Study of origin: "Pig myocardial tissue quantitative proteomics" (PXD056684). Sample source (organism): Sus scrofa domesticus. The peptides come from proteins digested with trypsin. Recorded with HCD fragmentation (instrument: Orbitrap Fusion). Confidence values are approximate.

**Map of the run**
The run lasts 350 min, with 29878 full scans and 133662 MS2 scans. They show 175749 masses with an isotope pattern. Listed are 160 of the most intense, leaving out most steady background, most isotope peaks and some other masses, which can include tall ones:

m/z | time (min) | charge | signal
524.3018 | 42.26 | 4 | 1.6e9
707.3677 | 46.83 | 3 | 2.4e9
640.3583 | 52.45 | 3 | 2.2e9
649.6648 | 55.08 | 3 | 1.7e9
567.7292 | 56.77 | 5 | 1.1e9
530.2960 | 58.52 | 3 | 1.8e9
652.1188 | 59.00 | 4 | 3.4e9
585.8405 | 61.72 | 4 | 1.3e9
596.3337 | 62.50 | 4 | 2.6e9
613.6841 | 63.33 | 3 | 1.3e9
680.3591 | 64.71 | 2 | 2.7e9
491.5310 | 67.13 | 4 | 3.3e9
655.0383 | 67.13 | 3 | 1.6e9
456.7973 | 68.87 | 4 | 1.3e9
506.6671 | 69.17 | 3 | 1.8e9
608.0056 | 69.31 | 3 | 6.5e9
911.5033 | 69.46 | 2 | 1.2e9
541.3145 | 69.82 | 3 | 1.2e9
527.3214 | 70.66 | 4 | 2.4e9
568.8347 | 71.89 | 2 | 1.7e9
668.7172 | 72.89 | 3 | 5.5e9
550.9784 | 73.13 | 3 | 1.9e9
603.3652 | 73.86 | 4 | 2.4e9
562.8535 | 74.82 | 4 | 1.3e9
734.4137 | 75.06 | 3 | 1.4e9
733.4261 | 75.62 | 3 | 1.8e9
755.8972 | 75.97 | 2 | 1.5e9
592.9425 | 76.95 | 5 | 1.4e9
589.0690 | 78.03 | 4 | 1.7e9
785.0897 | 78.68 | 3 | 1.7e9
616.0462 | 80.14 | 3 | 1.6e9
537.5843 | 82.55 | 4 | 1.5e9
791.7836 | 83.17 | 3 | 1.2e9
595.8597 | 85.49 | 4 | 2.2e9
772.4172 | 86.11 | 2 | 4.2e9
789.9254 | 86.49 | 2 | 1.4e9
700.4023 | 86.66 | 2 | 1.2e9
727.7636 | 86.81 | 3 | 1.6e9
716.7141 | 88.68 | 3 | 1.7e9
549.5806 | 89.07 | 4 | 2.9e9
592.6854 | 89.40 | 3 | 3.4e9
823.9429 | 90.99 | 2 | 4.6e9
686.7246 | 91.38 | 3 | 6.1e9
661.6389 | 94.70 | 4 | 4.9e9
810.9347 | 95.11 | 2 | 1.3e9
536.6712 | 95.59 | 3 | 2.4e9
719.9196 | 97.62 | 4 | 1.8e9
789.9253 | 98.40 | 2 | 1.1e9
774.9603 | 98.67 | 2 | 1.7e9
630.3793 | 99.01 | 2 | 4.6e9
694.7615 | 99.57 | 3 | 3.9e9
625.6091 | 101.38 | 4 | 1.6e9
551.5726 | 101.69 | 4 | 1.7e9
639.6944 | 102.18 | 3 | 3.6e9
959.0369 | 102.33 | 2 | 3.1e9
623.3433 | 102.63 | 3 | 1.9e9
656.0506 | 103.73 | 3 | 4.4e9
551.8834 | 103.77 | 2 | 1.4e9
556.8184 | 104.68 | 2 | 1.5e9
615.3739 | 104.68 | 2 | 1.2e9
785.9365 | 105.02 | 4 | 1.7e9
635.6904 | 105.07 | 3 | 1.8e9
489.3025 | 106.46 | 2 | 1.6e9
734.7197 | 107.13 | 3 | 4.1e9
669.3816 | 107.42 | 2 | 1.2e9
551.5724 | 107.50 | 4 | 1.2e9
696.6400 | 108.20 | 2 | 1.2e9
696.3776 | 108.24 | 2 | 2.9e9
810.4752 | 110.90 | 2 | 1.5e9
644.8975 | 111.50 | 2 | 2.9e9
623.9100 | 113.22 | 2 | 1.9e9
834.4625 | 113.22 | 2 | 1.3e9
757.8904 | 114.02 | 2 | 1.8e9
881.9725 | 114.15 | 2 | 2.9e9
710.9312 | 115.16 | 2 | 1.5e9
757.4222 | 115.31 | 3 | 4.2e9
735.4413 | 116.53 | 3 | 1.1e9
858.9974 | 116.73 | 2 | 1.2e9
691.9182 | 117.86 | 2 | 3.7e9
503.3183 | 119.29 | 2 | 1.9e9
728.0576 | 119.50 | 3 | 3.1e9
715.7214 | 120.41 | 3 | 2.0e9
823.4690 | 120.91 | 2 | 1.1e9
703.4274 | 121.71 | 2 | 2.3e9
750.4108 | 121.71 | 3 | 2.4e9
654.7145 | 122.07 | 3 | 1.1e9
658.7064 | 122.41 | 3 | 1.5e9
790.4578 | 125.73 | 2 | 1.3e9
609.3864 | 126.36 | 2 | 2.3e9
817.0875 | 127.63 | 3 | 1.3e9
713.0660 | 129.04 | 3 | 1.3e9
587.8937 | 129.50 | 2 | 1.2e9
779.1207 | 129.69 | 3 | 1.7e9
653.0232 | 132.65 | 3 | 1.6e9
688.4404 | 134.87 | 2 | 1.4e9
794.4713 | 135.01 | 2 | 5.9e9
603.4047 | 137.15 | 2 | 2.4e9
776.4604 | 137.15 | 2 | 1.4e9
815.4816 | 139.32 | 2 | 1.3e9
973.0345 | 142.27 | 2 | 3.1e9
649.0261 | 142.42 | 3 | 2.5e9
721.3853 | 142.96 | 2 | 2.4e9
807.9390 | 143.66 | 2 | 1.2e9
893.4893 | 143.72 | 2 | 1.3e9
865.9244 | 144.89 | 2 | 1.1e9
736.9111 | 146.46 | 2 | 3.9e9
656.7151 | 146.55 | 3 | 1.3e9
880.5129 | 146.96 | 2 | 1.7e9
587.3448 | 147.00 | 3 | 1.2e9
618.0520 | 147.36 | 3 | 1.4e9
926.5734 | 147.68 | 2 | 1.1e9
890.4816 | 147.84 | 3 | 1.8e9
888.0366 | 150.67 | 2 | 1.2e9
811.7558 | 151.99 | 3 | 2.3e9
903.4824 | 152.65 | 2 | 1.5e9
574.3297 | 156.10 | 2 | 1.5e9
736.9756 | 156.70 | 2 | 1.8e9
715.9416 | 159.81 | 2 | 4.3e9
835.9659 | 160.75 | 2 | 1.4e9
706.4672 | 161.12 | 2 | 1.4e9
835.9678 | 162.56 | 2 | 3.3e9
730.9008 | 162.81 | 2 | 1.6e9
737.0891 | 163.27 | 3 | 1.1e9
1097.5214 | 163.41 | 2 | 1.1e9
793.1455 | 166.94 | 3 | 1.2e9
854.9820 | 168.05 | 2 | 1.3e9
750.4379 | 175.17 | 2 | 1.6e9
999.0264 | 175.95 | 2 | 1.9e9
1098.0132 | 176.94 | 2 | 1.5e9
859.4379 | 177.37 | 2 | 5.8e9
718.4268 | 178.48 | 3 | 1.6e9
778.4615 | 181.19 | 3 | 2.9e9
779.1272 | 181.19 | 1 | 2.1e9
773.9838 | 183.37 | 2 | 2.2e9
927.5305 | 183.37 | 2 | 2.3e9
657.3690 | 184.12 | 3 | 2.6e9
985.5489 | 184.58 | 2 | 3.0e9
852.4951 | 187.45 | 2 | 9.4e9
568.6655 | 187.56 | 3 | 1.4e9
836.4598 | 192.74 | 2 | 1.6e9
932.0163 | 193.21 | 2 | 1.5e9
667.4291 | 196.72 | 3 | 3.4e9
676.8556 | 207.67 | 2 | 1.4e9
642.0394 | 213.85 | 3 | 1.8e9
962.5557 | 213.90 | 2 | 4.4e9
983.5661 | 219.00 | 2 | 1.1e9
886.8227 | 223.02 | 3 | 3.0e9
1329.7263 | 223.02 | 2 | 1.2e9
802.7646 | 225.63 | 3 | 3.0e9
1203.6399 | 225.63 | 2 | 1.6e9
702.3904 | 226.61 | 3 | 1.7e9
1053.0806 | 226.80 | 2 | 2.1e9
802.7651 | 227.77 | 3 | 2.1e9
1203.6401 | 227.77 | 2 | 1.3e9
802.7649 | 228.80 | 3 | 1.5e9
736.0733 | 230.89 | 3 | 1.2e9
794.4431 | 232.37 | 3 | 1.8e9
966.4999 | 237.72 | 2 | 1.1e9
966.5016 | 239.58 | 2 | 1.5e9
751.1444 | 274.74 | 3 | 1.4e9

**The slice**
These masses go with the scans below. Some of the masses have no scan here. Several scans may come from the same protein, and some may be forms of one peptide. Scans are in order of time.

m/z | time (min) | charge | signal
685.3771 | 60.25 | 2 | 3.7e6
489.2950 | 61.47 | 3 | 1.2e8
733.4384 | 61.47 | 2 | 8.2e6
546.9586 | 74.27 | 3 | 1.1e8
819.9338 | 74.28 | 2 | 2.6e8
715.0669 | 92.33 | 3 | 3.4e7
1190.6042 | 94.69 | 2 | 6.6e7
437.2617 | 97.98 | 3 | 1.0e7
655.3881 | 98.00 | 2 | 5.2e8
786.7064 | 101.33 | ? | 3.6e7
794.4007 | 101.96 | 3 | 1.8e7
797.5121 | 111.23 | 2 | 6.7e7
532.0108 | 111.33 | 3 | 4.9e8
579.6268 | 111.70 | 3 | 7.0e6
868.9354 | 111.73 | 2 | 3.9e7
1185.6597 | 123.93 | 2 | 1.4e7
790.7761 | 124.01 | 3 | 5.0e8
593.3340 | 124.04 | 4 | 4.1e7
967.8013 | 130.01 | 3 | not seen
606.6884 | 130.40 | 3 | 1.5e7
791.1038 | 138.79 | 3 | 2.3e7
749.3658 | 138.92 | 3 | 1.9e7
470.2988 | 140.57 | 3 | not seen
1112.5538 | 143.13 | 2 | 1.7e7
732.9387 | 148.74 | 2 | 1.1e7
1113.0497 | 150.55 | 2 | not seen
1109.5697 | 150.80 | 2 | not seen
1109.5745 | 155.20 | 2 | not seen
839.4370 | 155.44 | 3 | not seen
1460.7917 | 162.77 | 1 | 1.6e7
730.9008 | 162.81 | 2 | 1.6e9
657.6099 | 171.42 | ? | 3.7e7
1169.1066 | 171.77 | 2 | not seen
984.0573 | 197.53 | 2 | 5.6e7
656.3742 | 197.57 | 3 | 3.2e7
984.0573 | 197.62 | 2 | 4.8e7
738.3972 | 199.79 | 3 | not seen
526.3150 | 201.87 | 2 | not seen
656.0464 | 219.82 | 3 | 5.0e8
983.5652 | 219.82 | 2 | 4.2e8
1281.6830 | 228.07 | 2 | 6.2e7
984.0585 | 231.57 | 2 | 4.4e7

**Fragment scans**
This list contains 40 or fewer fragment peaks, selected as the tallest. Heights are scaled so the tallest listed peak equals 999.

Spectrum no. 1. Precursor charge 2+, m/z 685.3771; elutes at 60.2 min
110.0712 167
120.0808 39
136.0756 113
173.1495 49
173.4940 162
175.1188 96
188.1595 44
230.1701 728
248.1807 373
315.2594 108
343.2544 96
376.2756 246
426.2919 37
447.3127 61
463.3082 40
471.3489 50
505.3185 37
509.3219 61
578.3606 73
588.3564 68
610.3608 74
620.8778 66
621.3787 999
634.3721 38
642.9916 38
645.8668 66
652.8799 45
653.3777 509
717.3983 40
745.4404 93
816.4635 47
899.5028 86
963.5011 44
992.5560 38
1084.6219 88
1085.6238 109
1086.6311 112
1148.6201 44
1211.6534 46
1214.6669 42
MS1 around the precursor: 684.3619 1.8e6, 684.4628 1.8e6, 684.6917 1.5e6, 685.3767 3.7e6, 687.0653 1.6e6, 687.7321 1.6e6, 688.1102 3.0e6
Interpretation: [TMT6plex]-LM[Oxidation]VEM[Oxidation]EK[TMT6plex]
Chance of being right: 0.90
Source protein: Creatine kinase M-type (CKM, Q5XLD3)
Fragment matches:
230.1701  cleaved tag
653.3777  precursor-CH4SO^2
376.2756  y1
315.2594  a1
343.2544  b1
588.3564  y3-CH4SO
816.4635  y5-CH4SO
963.5011  y6-CH4SO
717.3983  y4-CH4SO
505.3185  y2
426.2919  b2-CH4SO

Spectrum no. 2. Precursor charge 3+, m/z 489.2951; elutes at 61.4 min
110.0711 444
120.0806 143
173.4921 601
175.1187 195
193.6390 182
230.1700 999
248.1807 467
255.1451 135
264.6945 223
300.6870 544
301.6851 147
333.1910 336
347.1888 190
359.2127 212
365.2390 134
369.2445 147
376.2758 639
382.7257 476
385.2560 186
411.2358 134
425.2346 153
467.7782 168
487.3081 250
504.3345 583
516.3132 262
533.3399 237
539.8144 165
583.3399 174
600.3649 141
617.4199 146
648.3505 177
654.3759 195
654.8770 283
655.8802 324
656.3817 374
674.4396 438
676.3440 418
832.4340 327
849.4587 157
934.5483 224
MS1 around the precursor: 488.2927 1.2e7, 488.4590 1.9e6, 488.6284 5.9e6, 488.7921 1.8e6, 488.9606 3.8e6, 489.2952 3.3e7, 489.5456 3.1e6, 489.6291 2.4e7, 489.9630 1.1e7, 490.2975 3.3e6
Interpretation: [TMT6plex]-RFC[Carbamidomethyl]VGLQK[TMT6plex]
Chance of being right: 0.99
Source protein: Creatine kinase M-type (CKM, Q5XLD3)
Fragment matches:
230.1700  cleaved tag
376.2758  y1
504.3345  y2
674.4396  y4
676.3440  b3-NH3
832.4340  b5-NH3
516.3132  b2-NH3
487.3081  y2-NH3
533.3399  b2
347.1888  b3^2
193.6390  b1^2
849.4587  b5
425.2346  b5^2
617.4199  y3
120.0806  immonium F

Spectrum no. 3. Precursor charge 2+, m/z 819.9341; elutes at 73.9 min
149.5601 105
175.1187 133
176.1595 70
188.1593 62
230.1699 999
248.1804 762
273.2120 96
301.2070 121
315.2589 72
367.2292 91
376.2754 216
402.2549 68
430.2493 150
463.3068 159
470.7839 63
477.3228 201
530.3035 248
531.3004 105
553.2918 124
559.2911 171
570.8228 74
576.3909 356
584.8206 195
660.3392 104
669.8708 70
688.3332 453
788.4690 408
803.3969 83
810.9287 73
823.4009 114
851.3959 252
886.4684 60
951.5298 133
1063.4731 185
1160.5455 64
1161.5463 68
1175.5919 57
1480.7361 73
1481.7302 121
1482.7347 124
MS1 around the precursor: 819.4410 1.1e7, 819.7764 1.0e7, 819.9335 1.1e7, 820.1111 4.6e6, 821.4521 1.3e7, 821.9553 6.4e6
Interpretation: [TMT6plex]-AEEEYPDLSK[TMT6plex]
Chance of being right: 0.99
Source protein: Creatine kinase M-type (CKM, Q5XLD3)
Fragment matches:
230.1699  cleaved tag
688.3332  b4
788.4690  y5
576.3909  y3
851.3959  b5
376.2754  y1
1063.4731  b7
559.2911  b3
463.3068  y2
430.2493  b2
951.5298  y6
301.2070  b1
823.4009  a5
531.3004  a3
660.3392  a4
273.2120  a1
810.9287  precursor-H2O^2
402.2549  a2

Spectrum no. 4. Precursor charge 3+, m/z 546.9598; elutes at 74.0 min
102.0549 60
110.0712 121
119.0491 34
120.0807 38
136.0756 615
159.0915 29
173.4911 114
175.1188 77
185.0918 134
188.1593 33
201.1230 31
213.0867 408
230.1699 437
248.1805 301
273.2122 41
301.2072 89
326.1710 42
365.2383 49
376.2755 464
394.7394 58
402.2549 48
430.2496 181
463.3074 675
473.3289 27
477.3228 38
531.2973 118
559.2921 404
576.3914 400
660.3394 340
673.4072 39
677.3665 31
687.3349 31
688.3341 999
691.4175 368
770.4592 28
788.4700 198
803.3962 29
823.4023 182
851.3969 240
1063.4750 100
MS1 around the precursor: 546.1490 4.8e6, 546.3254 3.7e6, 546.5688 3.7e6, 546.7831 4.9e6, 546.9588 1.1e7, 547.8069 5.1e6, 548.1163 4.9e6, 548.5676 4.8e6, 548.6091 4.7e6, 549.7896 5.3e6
Same neutral mass as scan 3, in a different charge state and at about the same time. Recurring here: scan 3's b3, b4, b5, b7, y1, y2, y3 and y5.
Interpretation: [TMT6plex]-AEEEYPDLSK[TMT6plex]
Chance of being right: 0.99
Source protein: Creatine kinase M-type (CKM, Q5XLD3)
Fragment matches:
688.3341  b4
463.3074  y2
136.0756  immonium Y
376.2755  y1
230.1699  cleaved tag
213.0867  PD internal
559.2921  b3
576.3914  y3
691.4175  y4
660.3394  a4
851.3969  b5
788.4700  y5
823.4023  a5
430.2496  b2
185.0918  PD-CO internal
531.2973  a3
1063.4750  b7
301.2072  b1
102.0549  immonium E
394.7394  y5^2
402.2549  a2
326.1710  PDL internal
273.2122  a1
673.4072  y4-H2O
201.1230  LS internal
770.4592  y5-H2O

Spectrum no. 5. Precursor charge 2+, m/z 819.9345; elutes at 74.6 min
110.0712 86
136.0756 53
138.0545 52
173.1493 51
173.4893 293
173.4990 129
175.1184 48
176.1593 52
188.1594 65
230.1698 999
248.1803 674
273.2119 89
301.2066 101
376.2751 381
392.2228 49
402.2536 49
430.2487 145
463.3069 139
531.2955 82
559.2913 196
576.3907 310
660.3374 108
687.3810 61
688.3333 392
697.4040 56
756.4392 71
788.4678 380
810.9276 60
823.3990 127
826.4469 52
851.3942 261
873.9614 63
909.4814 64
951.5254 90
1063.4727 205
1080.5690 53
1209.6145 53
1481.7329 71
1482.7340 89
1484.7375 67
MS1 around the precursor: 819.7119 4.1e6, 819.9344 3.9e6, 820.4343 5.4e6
Same precursor as scan 3. Recurring here: that scan's b4, b5, b7, y1, y2, y3, y5 and y6.
Interpretation: [TMT6plex]-AEEEYPDLSK[TMT6plex]
Chance of being right: 0.99
Source protein: Creatine kinase M-type (CKM, Q5XLD3)
Fragment matches:
230.1698  cleaved tag
688.3333  b4
376.2751  y1
788.4678  y5
576.3907  y3
851.3942  b5
1063.4727  b7
559.2913  b3
430.2487  b2
463.3069  y2
823.3990  a5
660.3374  a4
301.2066  b1
951.5254  y6
273.2119  a1
531.2955  a3
810.9276  precursor-H2O^2
1209.6145  y8
1080.5690  y7
136.0756  immonium Y
402.2536  a2

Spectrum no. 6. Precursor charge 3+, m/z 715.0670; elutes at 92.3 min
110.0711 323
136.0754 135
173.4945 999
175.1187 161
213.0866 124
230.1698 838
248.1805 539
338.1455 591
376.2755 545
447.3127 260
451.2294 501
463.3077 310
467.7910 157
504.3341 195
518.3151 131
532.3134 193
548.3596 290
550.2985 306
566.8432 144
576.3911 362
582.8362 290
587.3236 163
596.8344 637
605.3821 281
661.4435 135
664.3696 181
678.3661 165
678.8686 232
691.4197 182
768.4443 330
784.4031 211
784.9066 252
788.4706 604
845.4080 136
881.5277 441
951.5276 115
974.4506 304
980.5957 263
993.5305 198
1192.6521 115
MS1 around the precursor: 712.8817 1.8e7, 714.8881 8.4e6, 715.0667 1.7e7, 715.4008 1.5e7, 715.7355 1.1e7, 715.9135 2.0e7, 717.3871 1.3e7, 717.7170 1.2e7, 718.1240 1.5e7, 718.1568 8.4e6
Relative to scan 4, the neutral mass is about 504.32 Da heavier. Recurring here: that scan's y1, y2, y3, y4 and y5. Moved by the same mass: that scan's b4 to 1192.6521 (b6 here).
Interpretation: [TMT6plex]-FK[TMT6plex]AEEEYPDLSK[TMT6plex]
Chance of being right: 0.99
Source protein: Creatine kinase M-type (CKM, Q5XLD3)
Fragment matches:
230.1698  cleaved tag
596.8344  b6^2
788.4706  y5
376.2755  y1
576.3911  y3
463.3077  y2
784.9066  b9^2 iso1
678.8686  b7^2 iso1
784.4031  b9^2
532.3134  b5^2
691.4197  y4
678.3661  b7^2
467.7910  b4^2
136.0754  immonium Y
951.5276  y6
1192.6521  b6

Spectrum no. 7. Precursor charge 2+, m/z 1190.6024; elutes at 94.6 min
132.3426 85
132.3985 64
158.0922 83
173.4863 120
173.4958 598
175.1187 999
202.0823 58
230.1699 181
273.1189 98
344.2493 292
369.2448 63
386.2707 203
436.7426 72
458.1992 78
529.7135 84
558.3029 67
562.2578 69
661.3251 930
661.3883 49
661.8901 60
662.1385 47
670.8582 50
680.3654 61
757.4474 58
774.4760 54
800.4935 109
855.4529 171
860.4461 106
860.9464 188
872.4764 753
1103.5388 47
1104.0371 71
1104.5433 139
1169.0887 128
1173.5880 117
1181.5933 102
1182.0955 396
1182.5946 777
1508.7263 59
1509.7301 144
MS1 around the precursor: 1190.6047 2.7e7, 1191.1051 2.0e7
Interpretation: [TMT6plex]-RGTGGVDTAAVGSVFDVSNADR
Chance of being right: 0.90
Source protein: Creatine kinase M-type (CKM, Q5XLD3)
Fragment matches:
175.1187  y1
661.3251  y6
1182.5946  precursor-NH3^2 iso1
872.4764  b7
1182.0955  precursor-NH3^2
386.2707  b1
860.9464  b16^2 iso1
230.1699  cleaved tag
855.4529  b7-NH3
1104.5433  b21^2 iso2
860.4461  b16^2
1181.5933  precursor-H2O^2
273.1189  y2-NH3
158.0922  y1-NH3
458.1992  y4-NH3
1104.0371  b21^2 iso1
562.2578  y5
1508.7263  y15
202.0823  SN internal
757.4474  b6
670.8582  b13-H2O^2
1103.5388  b21^2

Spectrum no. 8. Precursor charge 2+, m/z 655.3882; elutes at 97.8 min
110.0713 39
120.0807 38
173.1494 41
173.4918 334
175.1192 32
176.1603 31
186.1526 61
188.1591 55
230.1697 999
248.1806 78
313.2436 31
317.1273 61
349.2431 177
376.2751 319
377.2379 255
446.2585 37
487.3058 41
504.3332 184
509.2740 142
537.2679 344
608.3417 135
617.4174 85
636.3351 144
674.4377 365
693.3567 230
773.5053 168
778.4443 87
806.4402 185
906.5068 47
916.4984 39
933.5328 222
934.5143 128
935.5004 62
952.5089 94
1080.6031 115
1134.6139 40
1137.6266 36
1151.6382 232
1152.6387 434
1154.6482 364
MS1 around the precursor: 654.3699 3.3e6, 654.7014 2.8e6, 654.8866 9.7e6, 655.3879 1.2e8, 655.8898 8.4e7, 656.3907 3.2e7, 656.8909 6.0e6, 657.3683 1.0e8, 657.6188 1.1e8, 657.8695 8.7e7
Compared with scan 2, the neutral mass is about 156.10 Da lighter. Shared peaks include that scan's y1, y2, y3 and y4. Shifted by that mass: that scan's b2 to 377.2379 (b1 here), b5 to 693.3567 (b4 here).
Interpretation: [TMT6plex]-FC[Carbamidomethyl]VGLQK[TMT6plex]
Chance of being right: 0.99
Source protein: Creatine kinase M-type (CKM, Q5XLD3)
Fragment matches:
230.1697  cleaved tag
674.4377  y4
537.2679  b2
376.2751  y1
377.2379  b1
693.3567  b4
933.5328  y6
806.4402  b5
504.3332  y2
349.2431  a1
773.5053  y5
636.3351  b3
509.2740  a2
608.3417  a3
778.4443  a5
617.4174  y3
317.1273  C[Carbamidomethyl]VG internal
487.3058  y2-NH3
120.0807  immonium F

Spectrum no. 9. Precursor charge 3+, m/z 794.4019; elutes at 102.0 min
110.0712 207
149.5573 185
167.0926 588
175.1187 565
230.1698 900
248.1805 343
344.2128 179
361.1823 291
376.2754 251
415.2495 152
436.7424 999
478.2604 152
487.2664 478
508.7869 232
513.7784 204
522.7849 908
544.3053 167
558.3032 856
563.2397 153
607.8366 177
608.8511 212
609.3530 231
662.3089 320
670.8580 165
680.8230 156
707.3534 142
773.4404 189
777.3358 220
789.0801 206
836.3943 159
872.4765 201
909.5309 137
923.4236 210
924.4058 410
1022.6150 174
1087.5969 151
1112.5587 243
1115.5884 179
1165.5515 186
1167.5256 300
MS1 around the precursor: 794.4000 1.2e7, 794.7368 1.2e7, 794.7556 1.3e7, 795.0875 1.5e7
Against scan 7, the neutral mass is about 0.99 Da heavier. Recurring here: scan 7's b7 and y1. Moved by the same mass: scan 7's y5 to 563.2397, y6 to 662.3089.
Interpretation: [TMT6plex]-RGTGGVDTAAVGSVFDVSN[Deamidated]ADR
Chance of being right: 0.98
Source protein: Creatine kinase M-type (CKM, Q5XLD3)
Fragment matches:
436.7424  b7^2
522.7849  b9^2
230.1698  cleaved tag
558.3032  b10^2
175.1187  y1
487.2664  b8^2
924.4058  y8
662.3089  y6
1167.5256  y11
361.1823  y3
777.3358  y7
513.7784  b9-H2O^2
872.4765  b7
1115.5884  b10
607.8366  b11^2
670.8580  b13-H2O^2
563.2397  y5
478.2604  b8-H2O^2
1087.5969  a10

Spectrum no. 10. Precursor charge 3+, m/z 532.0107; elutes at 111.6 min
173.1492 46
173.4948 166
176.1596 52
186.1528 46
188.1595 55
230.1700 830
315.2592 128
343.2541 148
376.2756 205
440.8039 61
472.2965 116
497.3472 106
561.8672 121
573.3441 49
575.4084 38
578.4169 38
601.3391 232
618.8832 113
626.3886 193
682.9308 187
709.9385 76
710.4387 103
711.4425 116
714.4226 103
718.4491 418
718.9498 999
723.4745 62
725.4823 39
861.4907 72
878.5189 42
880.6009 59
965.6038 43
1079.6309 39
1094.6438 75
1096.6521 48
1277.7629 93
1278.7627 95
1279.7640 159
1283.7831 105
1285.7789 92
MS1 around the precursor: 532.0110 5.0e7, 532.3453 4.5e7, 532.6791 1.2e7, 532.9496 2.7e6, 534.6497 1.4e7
Interpretation: [TMT6plex]-IEEIFK[TMT6plex]K[TMT6plex]
Chance of being right: 0.99
Source protein: Creatine kinase M-type (CKM, Q5XLD3)
Fragment matches:
230.1700  cleaved tag
601.3391  b3
376.2756  y1
626.3886  y6^2
343.2541  b1
315.2592  a1
561.8672  y5^2
472.2965  b2
497.3472  y4^2
714.4226  b4
861.4907  b5
440.8039  y3^2
880.6009  y3
573.3441  a3

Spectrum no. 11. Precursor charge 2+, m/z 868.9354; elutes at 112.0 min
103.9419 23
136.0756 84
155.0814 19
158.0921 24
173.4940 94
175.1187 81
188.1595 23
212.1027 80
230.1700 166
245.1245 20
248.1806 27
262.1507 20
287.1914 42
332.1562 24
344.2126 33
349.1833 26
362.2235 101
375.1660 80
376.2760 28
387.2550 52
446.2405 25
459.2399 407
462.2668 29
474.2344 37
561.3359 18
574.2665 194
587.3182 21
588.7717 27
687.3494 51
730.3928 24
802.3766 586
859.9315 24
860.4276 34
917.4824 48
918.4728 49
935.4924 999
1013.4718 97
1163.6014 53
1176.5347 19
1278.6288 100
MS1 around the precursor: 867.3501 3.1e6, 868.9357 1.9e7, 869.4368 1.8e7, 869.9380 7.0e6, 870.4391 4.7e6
Interpretation: [TMT6plex]-GGDDLDPNYVLSSR
Chance of being right: 0.99
Source protein: Creatine kinase M-type (CKM, Q5XLD3) (or a close relative)
Fragment matches:
935.4924  y8
802.3766  b6
459.2399  b3
574.2665  b4
230.1700  cleaved tag
1278.6288  y11
1013.4718  b8
136.0756  immonium Y
175.1187  y1
212.1027  PN internal
375.1660  PNY internal
1163.6014  y10
687.3494  b5
918.4728  y8-NH3
917.4824  y8-H2O
287.1914  b1
474.2344  PNYV internal
860.4276  precursor-NH3^2
344.2126  b2
462.2668  y4
349.1833  y3
158.0921  y1-NH3
332.1562  y3-NH3
859.9315  precursor-H2O^2
587.3182  PNYVL internal
245.1245  y2-NH3
262.1507  y2
1176.5347  b9
561.3359  y5

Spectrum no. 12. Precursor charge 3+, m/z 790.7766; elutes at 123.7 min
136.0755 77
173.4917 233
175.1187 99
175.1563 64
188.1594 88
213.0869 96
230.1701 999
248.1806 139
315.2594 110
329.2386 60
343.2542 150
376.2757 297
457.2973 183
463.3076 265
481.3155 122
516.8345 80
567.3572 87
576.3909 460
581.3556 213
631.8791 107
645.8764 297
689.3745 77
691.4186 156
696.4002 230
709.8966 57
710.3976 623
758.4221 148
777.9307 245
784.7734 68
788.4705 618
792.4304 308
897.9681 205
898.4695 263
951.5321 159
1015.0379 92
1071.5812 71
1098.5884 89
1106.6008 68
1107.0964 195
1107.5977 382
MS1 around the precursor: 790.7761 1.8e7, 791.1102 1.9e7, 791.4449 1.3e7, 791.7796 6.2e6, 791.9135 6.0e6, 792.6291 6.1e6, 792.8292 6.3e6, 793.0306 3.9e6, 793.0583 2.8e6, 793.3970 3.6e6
Against scan 6, this peptide measures about 227.13 Da heavier. Recurring here: that scan's y1, y2, y3, y4, y5 and y6. Moved by the same mass, divided by the ion's charge: scan 6's b4^2 to 581.3556 (b6^2 here), b5^2 to 645.8764 (b7^2 here), b6^2 to 710.3976 (b8^2 here), b9^2 to 897.9681 (b11^2 here).
Interpretation: [TMT6plex]-LNFK[TMT6plex]AEEEYPDLSK[TMT6plex]
Chance of being right: 0.99
Source protein: Creatine kinase M-type (CKM, Q5XLD3)
Fragment matches:
230.1701  cleaved tag
710.3976  b8^2
788.4705  y5
576.3909  y3
376.2757  y1
645.8764  b7^2
463.3076  y2
898.4695  b11^2 iso1
581.3556  b6^2
897.9681  b11^2
457.2973  b2
951.5321  y6
691.4186  y4
343.2542  b1
481.3155  b4^2
315.2594  a1
213.0869  PD internal
516.8345  b5^2
136.0755  immonium Y
784.7734  precursor-H2O^3

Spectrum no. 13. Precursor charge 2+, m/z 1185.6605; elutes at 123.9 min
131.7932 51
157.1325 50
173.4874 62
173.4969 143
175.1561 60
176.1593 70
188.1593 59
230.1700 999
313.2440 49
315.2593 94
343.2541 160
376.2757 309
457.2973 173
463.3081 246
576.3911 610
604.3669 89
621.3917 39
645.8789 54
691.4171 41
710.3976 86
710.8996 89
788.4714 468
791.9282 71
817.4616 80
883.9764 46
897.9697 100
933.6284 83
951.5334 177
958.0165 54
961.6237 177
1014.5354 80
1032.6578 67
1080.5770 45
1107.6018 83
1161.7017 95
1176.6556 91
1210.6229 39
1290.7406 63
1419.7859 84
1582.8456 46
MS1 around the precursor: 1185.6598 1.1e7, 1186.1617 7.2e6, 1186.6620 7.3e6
Same neutral mass as scan 12, in a different charge state and at about the same time. The peaks in common include scan 12's b8^2, b11^2, y1, y2, y3, y4, y5 and y6.
Interpretation: [TMT6plex]-LNFK[TMT6plex]AEEEYPDLSK[TMT6plex]
Chance of being right: 0.99
Source protein: Creatine kinase M-type (CKM, Q5XLD3)
Fragment matches:
230.1700  cleaved tag
576.3911  y3
788.4714  y5
376.2757  y1
463.3081  y2
951.5334  y6
961.6237  b4
457.2973  b2
343.2541  b1
897.9697  b11^2
1161.7017  b6
315.2593  a1
1176.6556  precursor-H2O^2
710.8996  b8^2 iso1
604.3669  b3
710.3976  b8^2
1419.7859  b8
933.6284  a4
1014.5354  y13^2
791.9282  b9^2
1032.6578  b5
1290.7406  b7
645.8789  b7^2
883.9764  y11^2
1582.8456  b9
1080.5770  y7
691.4171  y4

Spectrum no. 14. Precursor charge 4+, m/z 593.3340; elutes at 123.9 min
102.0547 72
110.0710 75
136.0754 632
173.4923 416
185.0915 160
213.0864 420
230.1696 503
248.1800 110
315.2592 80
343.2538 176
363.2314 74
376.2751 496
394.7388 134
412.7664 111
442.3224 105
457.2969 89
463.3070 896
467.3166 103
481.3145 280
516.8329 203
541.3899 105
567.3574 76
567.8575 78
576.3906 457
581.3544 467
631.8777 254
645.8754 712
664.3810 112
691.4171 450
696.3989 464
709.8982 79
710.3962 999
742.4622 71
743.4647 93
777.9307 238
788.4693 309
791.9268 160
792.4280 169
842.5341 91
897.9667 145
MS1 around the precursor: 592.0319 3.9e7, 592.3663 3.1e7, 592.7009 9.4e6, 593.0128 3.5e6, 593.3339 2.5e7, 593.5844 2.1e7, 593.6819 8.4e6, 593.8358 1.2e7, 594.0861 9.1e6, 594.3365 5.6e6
Same neutral mass as scan 13, at another charge and at about the same time. Recurring here: scan 13's b8^2, b9^2, b11^2, y1, y2, y3, y4 and y5.
Interpretation: [TMT6plex]-LNFK[TMT6plex]AEEEYPDLSK[TMT6plex]
Chance of being right: 0.99
Source protein: Creatine kinase M-type (CKM, Q5XLD3)
Fragment matches:
710.3962  b8^2
463.3070  y2
645.8754  b7^2
136.0754  immonium Y
230.1696  cleaved tag
376.2751  y1
581.3544  b6^2
576.3906  y3
691.4171  y4
213.0864  PD internal
788.4693  y5
481.3145  b4^2
516.8329  b5^2
343.2538  b1
792.4280  b9^2 iso1
185.0915  PD-CO internal
791.9268  b9^2
897.9667  b11^2
394.7388  y5^2
457.2969  b2
315.2592  a1
102.0547  immonium E

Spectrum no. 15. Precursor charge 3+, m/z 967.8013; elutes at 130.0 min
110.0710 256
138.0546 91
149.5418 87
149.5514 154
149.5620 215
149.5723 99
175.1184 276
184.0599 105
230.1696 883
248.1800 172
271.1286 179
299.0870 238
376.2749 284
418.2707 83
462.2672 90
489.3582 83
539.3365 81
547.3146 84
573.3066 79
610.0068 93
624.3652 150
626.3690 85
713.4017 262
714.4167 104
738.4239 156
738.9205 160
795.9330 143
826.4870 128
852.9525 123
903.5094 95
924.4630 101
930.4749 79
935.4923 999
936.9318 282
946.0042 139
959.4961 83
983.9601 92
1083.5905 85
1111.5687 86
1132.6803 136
Interpretation: unidentified

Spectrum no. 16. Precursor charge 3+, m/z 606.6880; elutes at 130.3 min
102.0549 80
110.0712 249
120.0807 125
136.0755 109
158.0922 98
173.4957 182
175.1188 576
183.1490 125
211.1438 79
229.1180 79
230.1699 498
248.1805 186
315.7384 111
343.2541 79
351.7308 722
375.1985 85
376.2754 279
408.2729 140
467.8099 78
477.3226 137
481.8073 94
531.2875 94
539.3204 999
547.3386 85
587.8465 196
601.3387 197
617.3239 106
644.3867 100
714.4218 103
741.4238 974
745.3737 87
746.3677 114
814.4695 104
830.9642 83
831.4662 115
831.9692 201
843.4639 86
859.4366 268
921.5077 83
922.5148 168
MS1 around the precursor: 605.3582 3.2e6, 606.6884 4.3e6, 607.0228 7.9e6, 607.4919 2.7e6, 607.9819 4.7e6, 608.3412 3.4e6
Interpretation: [TMT6plex]-K[TMT6plex]DLFDPIIQDR
Chance of being right: 0.99
Source protein: Creatine kinase M-type (CKM, Q5XLD3)
Fragment matches:
539.3204  b5^2
741.4238  y6
351.7308  b2^2
175.1188  y1
230.1699  cleaved tag
587.8465  b6^2
408.2729  b3^2
120.0807  immonium F
183.1490  PI-CO internal
644.3867  b7^2
158.0922  y1-NH3
481.8073  b4^2
531.2875  y4
229.1180  DL internal
211.1438  PI internal

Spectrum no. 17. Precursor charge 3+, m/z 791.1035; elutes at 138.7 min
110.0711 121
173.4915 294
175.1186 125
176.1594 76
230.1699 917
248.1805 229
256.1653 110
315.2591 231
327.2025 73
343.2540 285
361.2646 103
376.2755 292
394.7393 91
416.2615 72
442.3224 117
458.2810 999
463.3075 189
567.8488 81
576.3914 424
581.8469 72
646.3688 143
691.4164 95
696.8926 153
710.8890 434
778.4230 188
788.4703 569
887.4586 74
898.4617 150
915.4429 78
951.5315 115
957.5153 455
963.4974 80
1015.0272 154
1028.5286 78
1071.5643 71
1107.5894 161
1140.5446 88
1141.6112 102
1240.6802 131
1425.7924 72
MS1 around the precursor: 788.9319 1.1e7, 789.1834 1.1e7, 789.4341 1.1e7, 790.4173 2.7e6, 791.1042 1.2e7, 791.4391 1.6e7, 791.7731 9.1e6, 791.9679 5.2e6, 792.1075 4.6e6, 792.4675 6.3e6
Compared with scan 12, the neutral mass is about 0.98 Da heavier. The peaks in common include scan 12's b1, y1, y2, y3, y4, y5 and y6. Shifted by that mass, divided by the ion's charge: scan 12's b2 to 458.2810, b6^2 to 581.8469, b7^2 to 646.3688, b8^2 to 710.8890, b11^2 to 898.4617.
Interpretation: [TMT6plex]-LN[Deamidated]FK[TMT6plex]AEEEYPDLSK[TMT6plex]
Chance of being right: 0.99
Source protein: Creatine kinase M-type (CKM, Q5XLD3)
Fragment matches:
458.2810  b2
230.1699  cleaved tag
788.4703  y5
957.5153  y12^2
710.8890  b8^2
576.3914  y3
376.2755  y1
343.2540  b1
315.2591  a1
463.3075  y2
1015.0272  y13^2
898.4617  b11^2
646.3688  b7^2
951.5315  y6
691.4164  y4
394.7393  y5^2
581.8469  b6^2

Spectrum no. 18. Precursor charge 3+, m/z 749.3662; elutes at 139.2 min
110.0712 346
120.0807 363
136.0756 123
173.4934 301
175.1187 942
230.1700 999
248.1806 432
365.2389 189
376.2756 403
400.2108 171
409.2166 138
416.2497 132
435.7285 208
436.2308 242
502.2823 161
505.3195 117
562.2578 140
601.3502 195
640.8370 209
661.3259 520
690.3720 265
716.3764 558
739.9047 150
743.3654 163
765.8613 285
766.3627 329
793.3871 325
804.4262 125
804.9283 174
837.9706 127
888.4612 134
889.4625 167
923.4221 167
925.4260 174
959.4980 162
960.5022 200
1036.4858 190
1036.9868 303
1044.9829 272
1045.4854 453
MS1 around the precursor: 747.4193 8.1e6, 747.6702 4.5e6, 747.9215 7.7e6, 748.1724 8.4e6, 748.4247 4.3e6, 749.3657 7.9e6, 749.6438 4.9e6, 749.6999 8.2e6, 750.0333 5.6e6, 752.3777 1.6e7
Interpretation: [TMT6plex]-GTGGVDTAAVGSVFDVSNADR with a sodium ion in place of a proton (+21.982 Da) (unlocalised)
Chance of being right: 0.40
Source protein: Creatine kinase M-type (CKM, Q5XLD3), if the peptide is right
Fragment matches:
230.1700  cleaved tag
175.1187  y1
716.3764  b6
661.3259  y6
120.0807  immonium F
766.3627  y15^2 iso1
765.8613  y15^2
601.3502  b5
743.3654  precursor-H2O^3
959.4980  b9
502.2823  b4
562.2578  y5
888.4612  b8

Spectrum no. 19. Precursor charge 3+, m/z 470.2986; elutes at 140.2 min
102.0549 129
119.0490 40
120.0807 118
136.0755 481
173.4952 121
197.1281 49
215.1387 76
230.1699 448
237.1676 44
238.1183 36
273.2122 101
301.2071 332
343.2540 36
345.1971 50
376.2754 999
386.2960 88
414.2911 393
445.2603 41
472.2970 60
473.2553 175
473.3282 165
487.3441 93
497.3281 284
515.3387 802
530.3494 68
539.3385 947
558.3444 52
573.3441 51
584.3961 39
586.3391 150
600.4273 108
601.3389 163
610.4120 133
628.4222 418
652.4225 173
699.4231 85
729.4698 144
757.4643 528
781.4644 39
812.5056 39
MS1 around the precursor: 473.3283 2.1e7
Interpretation: [TMT6plex]-ALTLEIYK[TMT6plex]
Chance of being right: 0.99
Source protein: Creatine kinase M-type (CKM, Q5XLD3)
Fragment matches:
376.2754  y1
539.3385  y2
515.3387  b3
757.4643  b5
136.0755  immonium Y
230.1699  cleaved tag
628.4222  b4
414.2911  b2
301.2071  b1
497.3281  b3-H2O
652.4225  y3
729.4698  a5
610.4120  b4-H2O
102.0549  immonium E
600.4273  a4
273.2122  a1
487.3441  a3
386.2960  a2
215.1387  LT internal
197.1281  LT-H2O internal
781.4644  y4

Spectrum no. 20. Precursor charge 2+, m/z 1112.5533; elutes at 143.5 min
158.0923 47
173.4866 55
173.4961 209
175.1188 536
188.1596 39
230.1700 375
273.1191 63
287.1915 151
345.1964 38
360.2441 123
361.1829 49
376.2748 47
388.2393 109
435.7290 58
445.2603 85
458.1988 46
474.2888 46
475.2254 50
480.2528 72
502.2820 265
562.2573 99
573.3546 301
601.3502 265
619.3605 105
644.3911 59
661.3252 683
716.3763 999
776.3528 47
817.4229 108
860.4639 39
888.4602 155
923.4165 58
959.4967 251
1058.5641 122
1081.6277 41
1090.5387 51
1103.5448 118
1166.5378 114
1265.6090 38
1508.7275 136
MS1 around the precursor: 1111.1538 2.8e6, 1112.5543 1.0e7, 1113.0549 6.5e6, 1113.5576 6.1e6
Relative to scan 7, this peptide measures about 156.10 Da lighter. The peaks in common include scan 7's y1, y5, y6 and y15. Moved by the same mass: scan 7's b6 to 601.3502 (b5 here), b7 to 716.3763 (b6 here).
Interpretation: [TMT6plex]-GTGGVDTAAVGSVFDVSNADR
Chance of being right: 0.99
Source protein: Creatine kinase M-type (CKM, Q5XLD3)
Fragment matches:
716.3763  b6
661.3252  y6
175.1188  y1
230.1700  cleaved tag
573.3546  a5
502.2820  b4
601.3502  b5
959.4967  b9
888.4602  b8
287.1915  b1
1508.7275  y15
360.2441  a2
1058.5641  b10
1103.5448  precursor-H2O^2
1166.5378  y11
388.2393  b2
817.4229  b7
562.2573  y5
445.2603  b3
273.1191  y2-NH3
923.4165  y8
475.2254  y4
361.1829  y3
158.0923  y1-NH3
776.3528  y7
474.2888  a4
458.1988  y4-NH3
860.4639  a8
1265.6090  y12

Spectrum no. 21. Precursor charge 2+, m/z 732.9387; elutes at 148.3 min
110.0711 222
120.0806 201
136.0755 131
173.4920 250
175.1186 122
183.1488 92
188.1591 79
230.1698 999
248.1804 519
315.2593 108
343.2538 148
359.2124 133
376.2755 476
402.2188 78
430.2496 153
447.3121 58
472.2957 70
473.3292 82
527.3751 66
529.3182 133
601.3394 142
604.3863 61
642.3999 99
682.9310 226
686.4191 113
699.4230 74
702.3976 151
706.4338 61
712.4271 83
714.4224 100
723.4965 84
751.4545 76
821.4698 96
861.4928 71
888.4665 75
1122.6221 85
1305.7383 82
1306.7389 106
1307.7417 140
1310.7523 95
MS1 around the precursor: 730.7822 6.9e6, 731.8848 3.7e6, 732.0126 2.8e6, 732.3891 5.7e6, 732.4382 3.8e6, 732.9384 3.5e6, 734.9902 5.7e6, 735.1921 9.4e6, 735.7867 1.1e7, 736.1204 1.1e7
Against scan 10, this peptide measures about 129.15 Da lighter. Shared peaks include that scan's b1, b2, b3, b4, b5 and y1. Moved by the same mass: that scan's y3 to 751.4545.
Interpretation: [TMT6plex]-IEEIFK[Succinyl]K[TMT6plex]
Chance of being right: 0.90
Source protein: Creatine kinase M-type (CKM, Q5XLD3)
Fragment matches:
230.1698  cleaved tag
376.2755  y1
120.0806  immonium F
343.2538  b1
601.3394  b3
315.2593  a1
714.4224  b4
1122.6221  y6
751.4545  y3
861.4928  b5
472.2957  b2
604.3863  y2

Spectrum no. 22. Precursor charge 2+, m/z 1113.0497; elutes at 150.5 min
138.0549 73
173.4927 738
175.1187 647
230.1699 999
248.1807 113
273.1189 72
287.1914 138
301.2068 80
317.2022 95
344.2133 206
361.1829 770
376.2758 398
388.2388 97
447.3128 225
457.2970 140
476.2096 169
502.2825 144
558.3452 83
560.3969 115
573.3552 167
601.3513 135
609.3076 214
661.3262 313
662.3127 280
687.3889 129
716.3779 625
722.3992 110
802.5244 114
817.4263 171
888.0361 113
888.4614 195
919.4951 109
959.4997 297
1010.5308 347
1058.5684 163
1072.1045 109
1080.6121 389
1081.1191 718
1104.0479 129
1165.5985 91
Compared with scan 20, the neutral mass is about 0.99 Da heavier. Recurring here: that scan's b5, b6, b7, b8, b9, b10, y1 and y3. Shifted by that mass: scan 20's y4 to 476.2096, y6 to 662.3127.
Interpretation: [TMT6plex]-GTGGVDTAAVGSVFDVSN[Deamidated]ADR
Chance of being right: 0.98
Source protein: Creatine kinase M-type (CKM, Q5XLD3)
Fragment matches:
230.1699  cleaved tag
361.1829  y3
175.1187  y1
716.3779  b6
959.4997  b9
662.3127  y6
888.4614  b8
817.4263  b7
476.2096  y4
573.3552  a5
1058.5684  b10
502.2825  b4
287.1914  b1
601.3513  b5
1104.0479  precursor-H2O^2
388.2388  b2
273.1189  y2-NH3

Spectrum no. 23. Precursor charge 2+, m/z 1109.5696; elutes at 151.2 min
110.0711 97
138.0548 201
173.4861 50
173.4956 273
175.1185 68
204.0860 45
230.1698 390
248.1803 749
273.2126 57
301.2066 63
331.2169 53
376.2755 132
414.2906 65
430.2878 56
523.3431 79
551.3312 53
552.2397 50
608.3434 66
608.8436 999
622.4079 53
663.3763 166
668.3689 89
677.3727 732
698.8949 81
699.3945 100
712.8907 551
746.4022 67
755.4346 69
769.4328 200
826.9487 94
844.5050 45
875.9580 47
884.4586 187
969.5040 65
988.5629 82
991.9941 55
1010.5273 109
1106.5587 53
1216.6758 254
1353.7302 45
Interpretation: [TMT6plex]-TVGC[Carbamidomethyl]VAGDEESYVVFK[TMT6plex]
Chance of being right: 0.90
Source protein: Creatine kinase M-type (CKM, Q5XLD3)
Fragment matches:
230.1698  cleaved tag
376.2755  y1
523.3431  y2
746.4022  b5
430.2878  b2
622.4079  y3
331.2169  b1

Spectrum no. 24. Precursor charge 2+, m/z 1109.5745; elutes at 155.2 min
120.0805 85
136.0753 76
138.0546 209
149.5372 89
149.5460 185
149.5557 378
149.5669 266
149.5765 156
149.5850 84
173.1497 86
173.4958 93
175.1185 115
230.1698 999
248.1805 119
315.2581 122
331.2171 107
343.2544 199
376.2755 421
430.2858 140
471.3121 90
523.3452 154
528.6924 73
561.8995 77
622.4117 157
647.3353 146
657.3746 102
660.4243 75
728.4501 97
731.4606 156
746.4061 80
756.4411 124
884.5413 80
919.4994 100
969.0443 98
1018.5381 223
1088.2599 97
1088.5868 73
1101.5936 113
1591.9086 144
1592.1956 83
Same precursor as scan 23, but 4 min later. Shared peaks include scan 23's b1, b2, b5, y1, y2 and y3.
Interpretation: [TMT6plex]-TVGC[Carbamidomethyl]VAGDEESYVVFK[TMT6plex]
Chance of being right: 0.99
Source protein: Creatine kinase M-type (CKM, Q5XLD3)
Fragment matches:
230.1698  cleaved tag
376.2755  y1
622.4117  y3
523.3452  y2
647.3353  b4
430.2858  b2
331.2171  b1
120.0805  immonium F
884.5413  y5
746.4061  b5
136.0753  immonium Y

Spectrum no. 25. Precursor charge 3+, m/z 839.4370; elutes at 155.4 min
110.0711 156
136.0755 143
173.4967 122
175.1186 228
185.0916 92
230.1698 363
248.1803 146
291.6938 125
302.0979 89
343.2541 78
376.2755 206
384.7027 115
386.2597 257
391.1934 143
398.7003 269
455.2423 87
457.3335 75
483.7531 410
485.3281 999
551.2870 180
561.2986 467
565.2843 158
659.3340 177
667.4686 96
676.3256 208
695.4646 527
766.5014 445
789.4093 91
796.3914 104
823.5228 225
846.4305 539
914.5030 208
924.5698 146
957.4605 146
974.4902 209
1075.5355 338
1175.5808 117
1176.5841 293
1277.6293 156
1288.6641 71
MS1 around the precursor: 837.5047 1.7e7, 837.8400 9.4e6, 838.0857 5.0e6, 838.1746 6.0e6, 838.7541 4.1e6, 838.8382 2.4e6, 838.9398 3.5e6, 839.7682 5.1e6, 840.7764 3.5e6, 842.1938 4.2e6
Interpretation: [TMT6plex]-WNEHLGYVLTC[Carbamidomethyl]PSNLGTGLR
Chance of being right: 0.90
Source protein: Creatine kinase M-type (CKM, Q5XLD3)
Fragment matches:
483.7531  b6^2
230.1698  cleaved tag
398.7003  b4^2
175.1186  y1
914.5030  y9
659.3340  b3
565.2843  b7^2
110.0711  immonium H
136.0755  immonium Y
1175.5808  y11
796.3914  b4
455.2423  b5^2
1288.6641  y12

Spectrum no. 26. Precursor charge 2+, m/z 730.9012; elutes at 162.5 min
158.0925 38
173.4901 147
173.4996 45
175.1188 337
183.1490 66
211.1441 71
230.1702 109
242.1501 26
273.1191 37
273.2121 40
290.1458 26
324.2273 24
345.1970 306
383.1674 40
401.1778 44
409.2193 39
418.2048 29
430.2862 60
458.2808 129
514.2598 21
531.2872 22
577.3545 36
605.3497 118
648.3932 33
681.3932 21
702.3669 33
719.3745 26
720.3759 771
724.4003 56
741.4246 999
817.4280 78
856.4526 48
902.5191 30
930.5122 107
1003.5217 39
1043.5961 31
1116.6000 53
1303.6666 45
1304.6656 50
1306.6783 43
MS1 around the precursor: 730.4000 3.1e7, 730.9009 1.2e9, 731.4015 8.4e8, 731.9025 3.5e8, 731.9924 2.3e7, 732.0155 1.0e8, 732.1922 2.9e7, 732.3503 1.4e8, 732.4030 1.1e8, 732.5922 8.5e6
Compared with scan 16, the neutral mass is about 357.25 Da lighter. Shared peaks include that scan's y1, y4 and y6.
Interpretation: [TMT6plex]-DLFDPIIQDR
Chance of being right: 0.99
Source protein: Creatine kinase M-type (CKM, Q5XLD3)
Fragment matches:
741.4246  y6
720.3759  b4
175.1188  y1
345.1970  b1
458.2808  b2
605.3497  b3
230.1702  cleaved tag
930.5122  b6
817.4280  b5
211.1441  PI internal
183.1490  PI-CO internal
430.2862  a2
724.4003  y6-NH3
1116.6000  y9
856.4526  y7
401.1778  y3-NH3
1003.5217  y8
158.0925  y1-NH3
273.1191  y2-NH3
577.3545  a3
702.3669  b4-H2O
1043.5961  b7
902.5191  a6
418.2048  y3
242.1501  IQ internal
290.1458  y2
324.2273  PII internal
531.2872  y4
514.2598  y4-NH3

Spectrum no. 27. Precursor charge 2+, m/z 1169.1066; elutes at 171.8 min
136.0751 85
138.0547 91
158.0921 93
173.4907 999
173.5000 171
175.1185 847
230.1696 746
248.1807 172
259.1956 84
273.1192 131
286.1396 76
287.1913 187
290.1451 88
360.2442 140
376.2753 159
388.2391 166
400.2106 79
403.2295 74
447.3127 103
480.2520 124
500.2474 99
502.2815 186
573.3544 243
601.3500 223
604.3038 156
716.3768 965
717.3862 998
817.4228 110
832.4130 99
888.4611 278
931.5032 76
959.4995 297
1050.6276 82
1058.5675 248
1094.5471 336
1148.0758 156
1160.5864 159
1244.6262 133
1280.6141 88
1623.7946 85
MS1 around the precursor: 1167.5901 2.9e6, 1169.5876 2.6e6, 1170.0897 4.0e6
Compared with scan 20, the neutral mass is about 113.11 Da heavier. The peaks in common include scan 20's b2, b4, b5, b6, b7, b8, b9 and b10.
Interpretation: [TMT6plex]-GTGGVDTAAVGSVFDVSNADRL
Chance of being right: 0.90
Source protein: Creatine kinase M-type (CKM, Q5XLD3)
Fragment matches:
716.3768  b6
230.1696  cleaved tag
1094.5471  b21-H2O^2
959.4995  b9
888.4611  b8
1058.5675  b10
573.3544  a5
601.3500  b5
287.1913  b1
502.2815  b4
388.2391  b2
1160.5864  precursor-NH3^2
360.2442  a2
273.1192  SNA internal
817.4228  b7
259.1956  a1
931.5032  a9
403.2295  y3

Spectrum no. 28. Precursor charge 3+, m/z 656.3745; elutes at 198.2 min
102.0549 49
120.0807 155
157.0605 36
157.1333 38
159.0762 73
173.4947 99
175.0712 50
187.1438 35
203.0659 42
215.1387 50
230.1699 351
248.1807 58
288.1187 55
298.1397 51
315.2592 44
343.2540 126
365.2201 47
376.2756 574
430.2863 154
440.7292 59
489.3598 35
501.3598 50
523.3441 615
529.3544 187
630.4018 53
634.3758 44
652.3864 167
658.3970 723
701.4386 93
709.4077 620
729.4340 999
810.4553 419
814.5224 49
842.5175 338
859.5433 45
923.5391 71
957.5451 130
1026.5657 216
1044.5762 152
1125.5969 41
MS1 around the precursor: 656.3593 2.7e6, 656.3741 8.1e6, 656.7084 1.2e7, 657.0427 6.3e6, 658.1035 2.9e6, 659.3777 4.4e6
Interpretation: [TMT6plex]-LSVEALN[Deamidated]SLTGEFK[TMT6plex]
Chance of being right: 0.99
Source protein: Creatine kinase M-type (CKM, Q5XLD3)
Fragment matches:
729.4340  b5
658.3970  b4
709.4077  y4
523.3441  y2
376.2756  y1
810.4553  y5
230.1699  cleaved tag
842.5175  b6
1026.5657  b8-H2O
529.3544  b3
652.3864  y3
120.0807  immonium F
430.2863  b2
1044.5762  b8
957.5451  b7
343.2540  b1
701.4386  a5
159.0762  TG internal
923.5391  y6
288.1187  TGE internal
630.4018  a4
215.1387  LT internal
175.0712  N[Deamidated]S-CO internal
501.3598  a3
102.0549  immonium E
814.5224  a6
634.3758  y3-H2O
315.2592  a1
203.0659  N[Deamidated]S internal
1125.5969  y8
187.1438  LT-CO internal

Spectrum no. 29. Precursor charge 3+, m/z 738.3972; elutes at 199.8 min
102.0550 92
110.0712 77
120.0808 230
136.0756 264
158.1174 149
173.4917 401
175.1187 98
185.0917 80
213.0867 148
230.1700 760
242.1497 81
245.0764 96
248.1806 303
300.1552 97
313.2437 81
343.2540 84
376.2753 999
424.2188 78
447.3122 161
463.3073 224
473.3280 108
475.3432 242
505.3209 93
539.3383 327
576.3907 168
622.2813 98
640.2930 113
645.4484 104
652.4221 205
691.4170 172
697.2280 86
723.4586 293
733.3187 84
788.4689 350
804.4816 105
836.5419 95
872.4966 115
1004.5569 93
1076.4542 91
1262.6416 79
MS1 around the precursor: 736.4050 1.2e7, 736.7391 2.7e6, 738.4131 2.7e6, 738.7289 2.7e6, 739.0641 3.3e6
Relative to scan 13, the neutral mass is about 157.14 Da lighter. The peaks in common include that scan's b1, y1, y2, y3, y4 and y5. Moved by the same mass: that scan's b4 to 804.4816, b6 to 1004.5569, b8 to 1262.6416.
Interpretation: [TMT6plex]-LNFK[Lactyl]AEEEYPDLSK[TMT6plex]
Chance of being right: 0.75
Source protein: Creatine kinase M-type (CKM, Q5XLD3), if the peptide is right
Fragment matches:
376.2753  y1
230.1700  cleaved tag
788.4689  y5
136.0756  immonium Y
120.0808  immonium F
463.3073  y2
691.4170  y4
576.3907  y3
804.4816  b4
1004.5569  b6
102.0550  immonium E
343.2540  b1
1262.6416  b8

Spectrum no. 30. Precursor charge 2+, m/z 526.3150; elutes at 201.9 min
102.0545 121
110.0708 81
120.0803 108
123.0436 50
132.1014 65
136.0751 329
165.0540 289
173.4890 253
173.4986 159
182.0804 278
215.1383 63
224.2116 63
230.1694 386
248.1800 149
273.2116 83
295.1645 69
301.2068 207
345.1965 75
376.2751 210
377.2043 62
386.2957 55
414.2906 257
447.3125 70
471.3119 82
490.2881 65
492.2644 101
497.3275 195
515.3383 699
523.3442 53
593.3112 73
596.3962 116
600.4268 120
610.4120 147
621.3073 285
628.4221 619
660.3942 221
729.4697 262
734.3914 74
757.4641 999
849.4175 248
Relative to scan 19, the neutral mass is about 357.26 Da lighter. Recurring here: scan 19's b1, b2, b3, b4 and b5. Moved by the same mass: that scan's y2 to 182.0804 (y1 here), y3 to 295.1645 (y2 here).
Interpretation: [TMT6plex]-ALTLEIY
Chance of being right: 0.99
Source protein: Creatine kinase M-type (CKM, Q5XLD3)
Fragment matches:
757.4641  b5
515.3383  b3
628.4221  b4
230.1694  cleaved tag
136.0751  immonium Y
182.0804  y1
729.4697  a5
414.2906  b2
301.2068  b1
497.3275  b3-H2O
610.4120  b4-H2O
102.0545  immonium E
600.4268  a4
273.2116  a1
295.1645  y2
215.1383  LT internal
386.2957  a2

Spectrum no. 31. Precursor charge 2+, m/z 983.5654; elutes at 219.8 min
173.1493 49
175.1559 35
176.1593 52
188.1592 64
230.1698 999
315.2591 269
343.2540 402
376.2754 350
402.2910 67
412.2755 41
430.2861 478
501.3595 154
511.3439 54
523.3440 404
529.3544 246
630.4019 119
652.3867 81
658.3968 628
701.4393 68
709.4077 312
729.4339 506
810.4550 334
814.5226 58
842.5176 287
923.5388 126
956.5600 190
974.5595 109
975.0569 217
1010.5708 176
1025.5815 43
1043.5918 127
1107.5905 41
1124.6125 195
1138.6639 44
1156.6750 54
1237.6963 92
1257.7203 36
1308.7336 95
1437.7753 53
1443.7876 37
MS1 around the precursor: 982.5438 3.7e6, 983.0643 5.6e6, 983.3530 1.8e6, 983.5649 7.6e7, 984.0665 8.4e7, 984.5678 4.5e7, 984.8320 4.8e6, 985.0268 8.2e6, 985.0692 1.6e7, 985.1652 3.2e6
Relative to scan 28, the neutral mass is about 0.99 Da lighter. Shared peaks include that scan's b5, b6, y1, y2, y3, y4, y5 and y6. Shifted by that mass: scan 28's b7 to 956.5600, b8 to 1043.5918, y8 to 1124.6125.
Interpretation: [TMT6plex]-LSVEALNSLTGEFK[TMT6plex]
Chance of being right: 0.99
Source protein: Creatine kinase M-type (CKM, Q5XLD3)
Fragment matches:
230.1698  cleaved tag
658.3968  b4
729.4339  b5
430.2861  b2
523.3440  y2
343.2540  b1
376.2754  y1
810.4550  y5
709.4077  y4
842.5176  b6
315.2591  a1
529.3544  b3
975.0569  precursor-NH3^2
1124.6125  y8
956.5600  b7
1010.5708  y7
501.3595  a3
1043.5918  b8
923.5388  y6
630.4019  a4
974.5595  precursor-H2O^2
1308.7336  y10
1237.6963  y9
652.3867  y3
701.4393  a5
402.2910  a2
814.5226  a6
511.3439  b3-H2O
1156.6750  b9
1437.7753  y11
1138.6639  b9-H2O
1025.5815  b8-H2O
1107.5905  y8-NH3
412.2755  b2-H2O
1443.7876  b12
1257.7203  b10

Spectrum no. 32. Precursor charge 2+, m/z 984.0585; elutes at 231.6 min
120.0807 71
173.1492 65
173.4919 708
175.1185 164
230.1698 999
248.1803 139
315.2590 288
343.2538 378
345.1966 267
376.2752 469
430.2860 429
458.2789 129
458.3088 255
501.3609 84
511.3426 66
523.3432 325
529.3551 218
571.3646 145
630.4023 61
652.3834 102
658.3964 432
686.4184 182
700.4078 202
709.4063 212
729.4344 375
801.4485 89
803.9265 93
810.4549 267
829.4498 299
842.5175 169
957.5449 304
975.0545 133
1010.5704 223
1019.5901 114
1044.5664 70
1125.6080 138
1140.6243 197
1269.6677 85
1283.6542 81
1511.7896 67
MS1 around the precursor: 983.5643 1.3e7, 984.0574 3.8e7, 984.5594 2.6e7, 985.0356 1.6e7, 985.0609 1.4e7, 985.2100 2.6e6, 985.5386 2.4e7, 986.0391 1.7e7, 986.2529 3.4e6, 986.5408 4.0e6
Same neutral mass as scan 28, in a different charge state, but 33 min later. Recurring here: that scan's b6, b7, b8, y1, y2, y3, y4 and y5.
Interpretation: [TMT6plex]-LSVEALN[Deamidated]SLTGEFK[TMT6plex]
Chance of being right: 0.99
Source protein: Creatine kinase M-type (CKM, Q5XLD3)
Fragment matches:
230.1698  cleaved tag
376.2752  y1
658.3964  b4
430.2860  b2
343.2538  b1
729.4344  b5
523.3432  y2
957.5449  b7
315.2590  a1
810.4549  y5
1010.5704  y7
529.3551  b3
709.4063  y4
1140.6243  b9-NH3
842.5175  b6
975.0545  precursor-H2O^2
652.3834  y3
803.9265  y13-H2O^2
501.3609  a3
120.0807  immonium F
1044.5664  b8
511.3426  b3-H2O
630.4023  a4

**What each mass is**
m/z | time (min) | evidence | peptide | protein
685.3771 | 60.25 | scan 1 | [TMT6plex]-LM[Oxidation]VEM[Oxidation]EK[TMT6plex] | CKM
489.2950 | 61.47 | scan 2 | [TMT6plex]-RFC[Carbamidomethyl]VGLQK[TMT6plex] | CKM
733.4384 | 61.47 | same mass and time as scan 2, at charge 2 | [TMT6plex]-RFC[Carbamidomethyl]VGLQK[TMT6plex] | CKM
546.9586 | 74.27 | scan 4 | [TMT6plex]-AEEEYPDLSK[TMT6plex] | CKM
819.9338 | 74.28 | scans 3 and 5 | [TMT6plex]-AEEEYPDLSK[TMT6plex] | CKM
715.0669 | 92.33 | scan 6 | [TMT6plex]-FK[TMT6plex]AEEEYPDLSK[TMT6plex] | CKM
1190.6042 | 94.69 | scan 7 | [TMT6plex]-RGTGGVDTAAVGSVFDVSNADR | CKM
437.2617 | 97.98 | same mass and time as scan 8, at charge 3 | [TMT6plex]-FC[Carbamidomethyl]VGLQK[TMT6plex] | CKM
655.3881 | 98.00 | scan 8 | [TMT6plex]-FC[Carbamidomethyl]VGLQK[TMT6plex] | CKM
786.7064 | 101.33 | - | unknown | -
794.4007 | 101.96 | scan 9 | [TMT6plex]-RGTGGVDTAAVGSVFDVSN[Deamidated]ADR | CKM
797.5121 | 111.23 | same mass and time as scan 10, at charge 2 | [TMT6plex]-IEEIFK[TMT6plex]K[TMT6plex] | CKM
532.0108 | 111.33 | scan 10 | [TMT6plex]-IEEIFK[TMT6plex]K[TMT6plex] | CKM
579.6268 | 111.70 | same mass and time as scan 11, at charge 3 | [TMT6plex]-GGDDLDPNYVLSSR | CKM (or a close relative)
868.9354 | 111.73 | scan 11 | [TMT6plex]-GGDDLDPNYVLSSR | CKM (or a close relative)
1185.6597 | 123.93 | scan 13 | [TMT6plex]-LNFK[TMT6plex]AEEEYPDLSK[TMT6plex] | CKM
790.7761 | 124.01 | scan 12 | [TMT6plex]-LNFK[TMT6plex]AEEEYPDLSK[TMT6plex] | CKM
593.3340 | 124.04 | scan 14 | [TMT6plex]-LNFK[TMT6plex]AEEEYPDLSK[TMT6plex] | CKM
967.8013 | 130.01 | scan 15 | unknown | -
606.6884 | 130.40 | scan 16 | [TMT6plex]-K[TMT6plex]DLFDPIIQDR | CKM
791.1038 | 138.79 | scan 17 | [TMT6plex]-LN[Deamidated]FK[TMT6plex]AEEEYPDLSK[TMT6plex] | CKM
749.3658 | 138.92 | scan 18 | [TMT6plex]-GTGGVDTAAVGSVFDVSNADR, carrying a sodium ion in place of a proton (+21.982 Da) at an undetermined site (only a guess) | CKM, if the peptide is right
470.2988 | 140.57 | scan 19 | [TMT6plex]-ALTLEIYK[TMT6plex] | CKM
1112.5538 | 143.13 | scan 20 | [TMT6plex]-GTGGVDTAAVGSVFDVSNADR | CKM
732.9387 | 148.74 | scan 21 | [TMT6plex]-IEEIFK[Succinyl]K[TMT6plex] | CKM
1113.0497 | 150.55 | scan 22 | [TMT6plex]-GTGGVDTAAVGSVFDVSN[Deamidated]ADR | CKM
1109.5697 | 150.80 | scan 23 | [TMT6plex]-TVGC[Carbamidomethyl]VAGDEESYVVFK[TMT6plex] | CKM
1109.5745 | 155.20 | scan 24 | [TMT6plex]-TVGC[Carbamidomethyl]VAGDEESYVVFK[TMT6plex] | CKM
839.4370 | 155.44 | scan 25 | [TMT6plex]-WNEHLGYVLTC[Carbamidomethyl]PSNLGTGLR | CKM
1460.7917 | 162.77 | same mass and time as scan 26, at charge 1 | [TMT6plex]-DLFDPIIQDR | CKM
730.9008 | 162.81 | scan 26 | [TMT6plex]-DLFDPIIQDR | CKM
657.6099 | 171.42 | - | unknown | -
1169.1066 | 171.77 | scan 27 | [TMT6plex]-GTGGVDTAAVGSVFDVSNADRL | CKM
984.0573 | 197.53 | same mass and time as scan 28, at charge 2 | [TMT6plex]-LSVEALN[Deamidated]SLTGEFK[TMT6plex] | CKM
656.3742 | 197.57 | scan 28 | [TMT6plex]-LSVEALN[Deamidated]SLTGEFK[TMT6plex] | CKM
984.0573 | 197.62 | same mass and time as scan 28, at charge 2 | [TMT6plex]-LSVEALN[Deamidated]SLTGEFK[TMT6plex] | CKM
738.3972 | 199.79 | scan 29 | [TMT6plex]-LNFK[Lactyl]AEEEYPDLSK[TMT6plex] (uncertain) | CKM, if the peptide is right
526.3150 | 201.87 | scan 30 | [TMT6plex]-ALTLEIY | CKM
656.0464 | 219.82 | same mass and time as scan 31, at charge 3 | [TMT6plex]-LSVEALNSLTGEFK[TMT6plex] | CKM
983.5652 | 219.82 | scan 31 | [TMT6plex]-LSVEALNSLTGEFK[TMT6plex] | CKM
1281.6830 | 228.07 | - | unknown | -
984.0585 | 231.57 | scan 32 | [TMT6plex]-LSVEALN[Deamidated]SLTGEFK[TMT6plex] | CKM

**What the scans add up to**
- Scans 1, 2, 3, 4, 5, 6, 7, 8, 9, 10, 11, 12, 13, 14, 16, 17, 19, 20, 21, 22, 23, 24, 25, 26, 27, 28, 30, 31 and 32: 18 peptides of Creatine kinase M-type (CKM, Q5XLD3). These scans cover residues 12-25, 33-40, 71-96, 117-130, 157-170, 252-266, 273-292, 320-342 and 359-365 of its 381 residues. 1 of the peptides could also come from a close relative. Scans 18 and 29 may belong here too.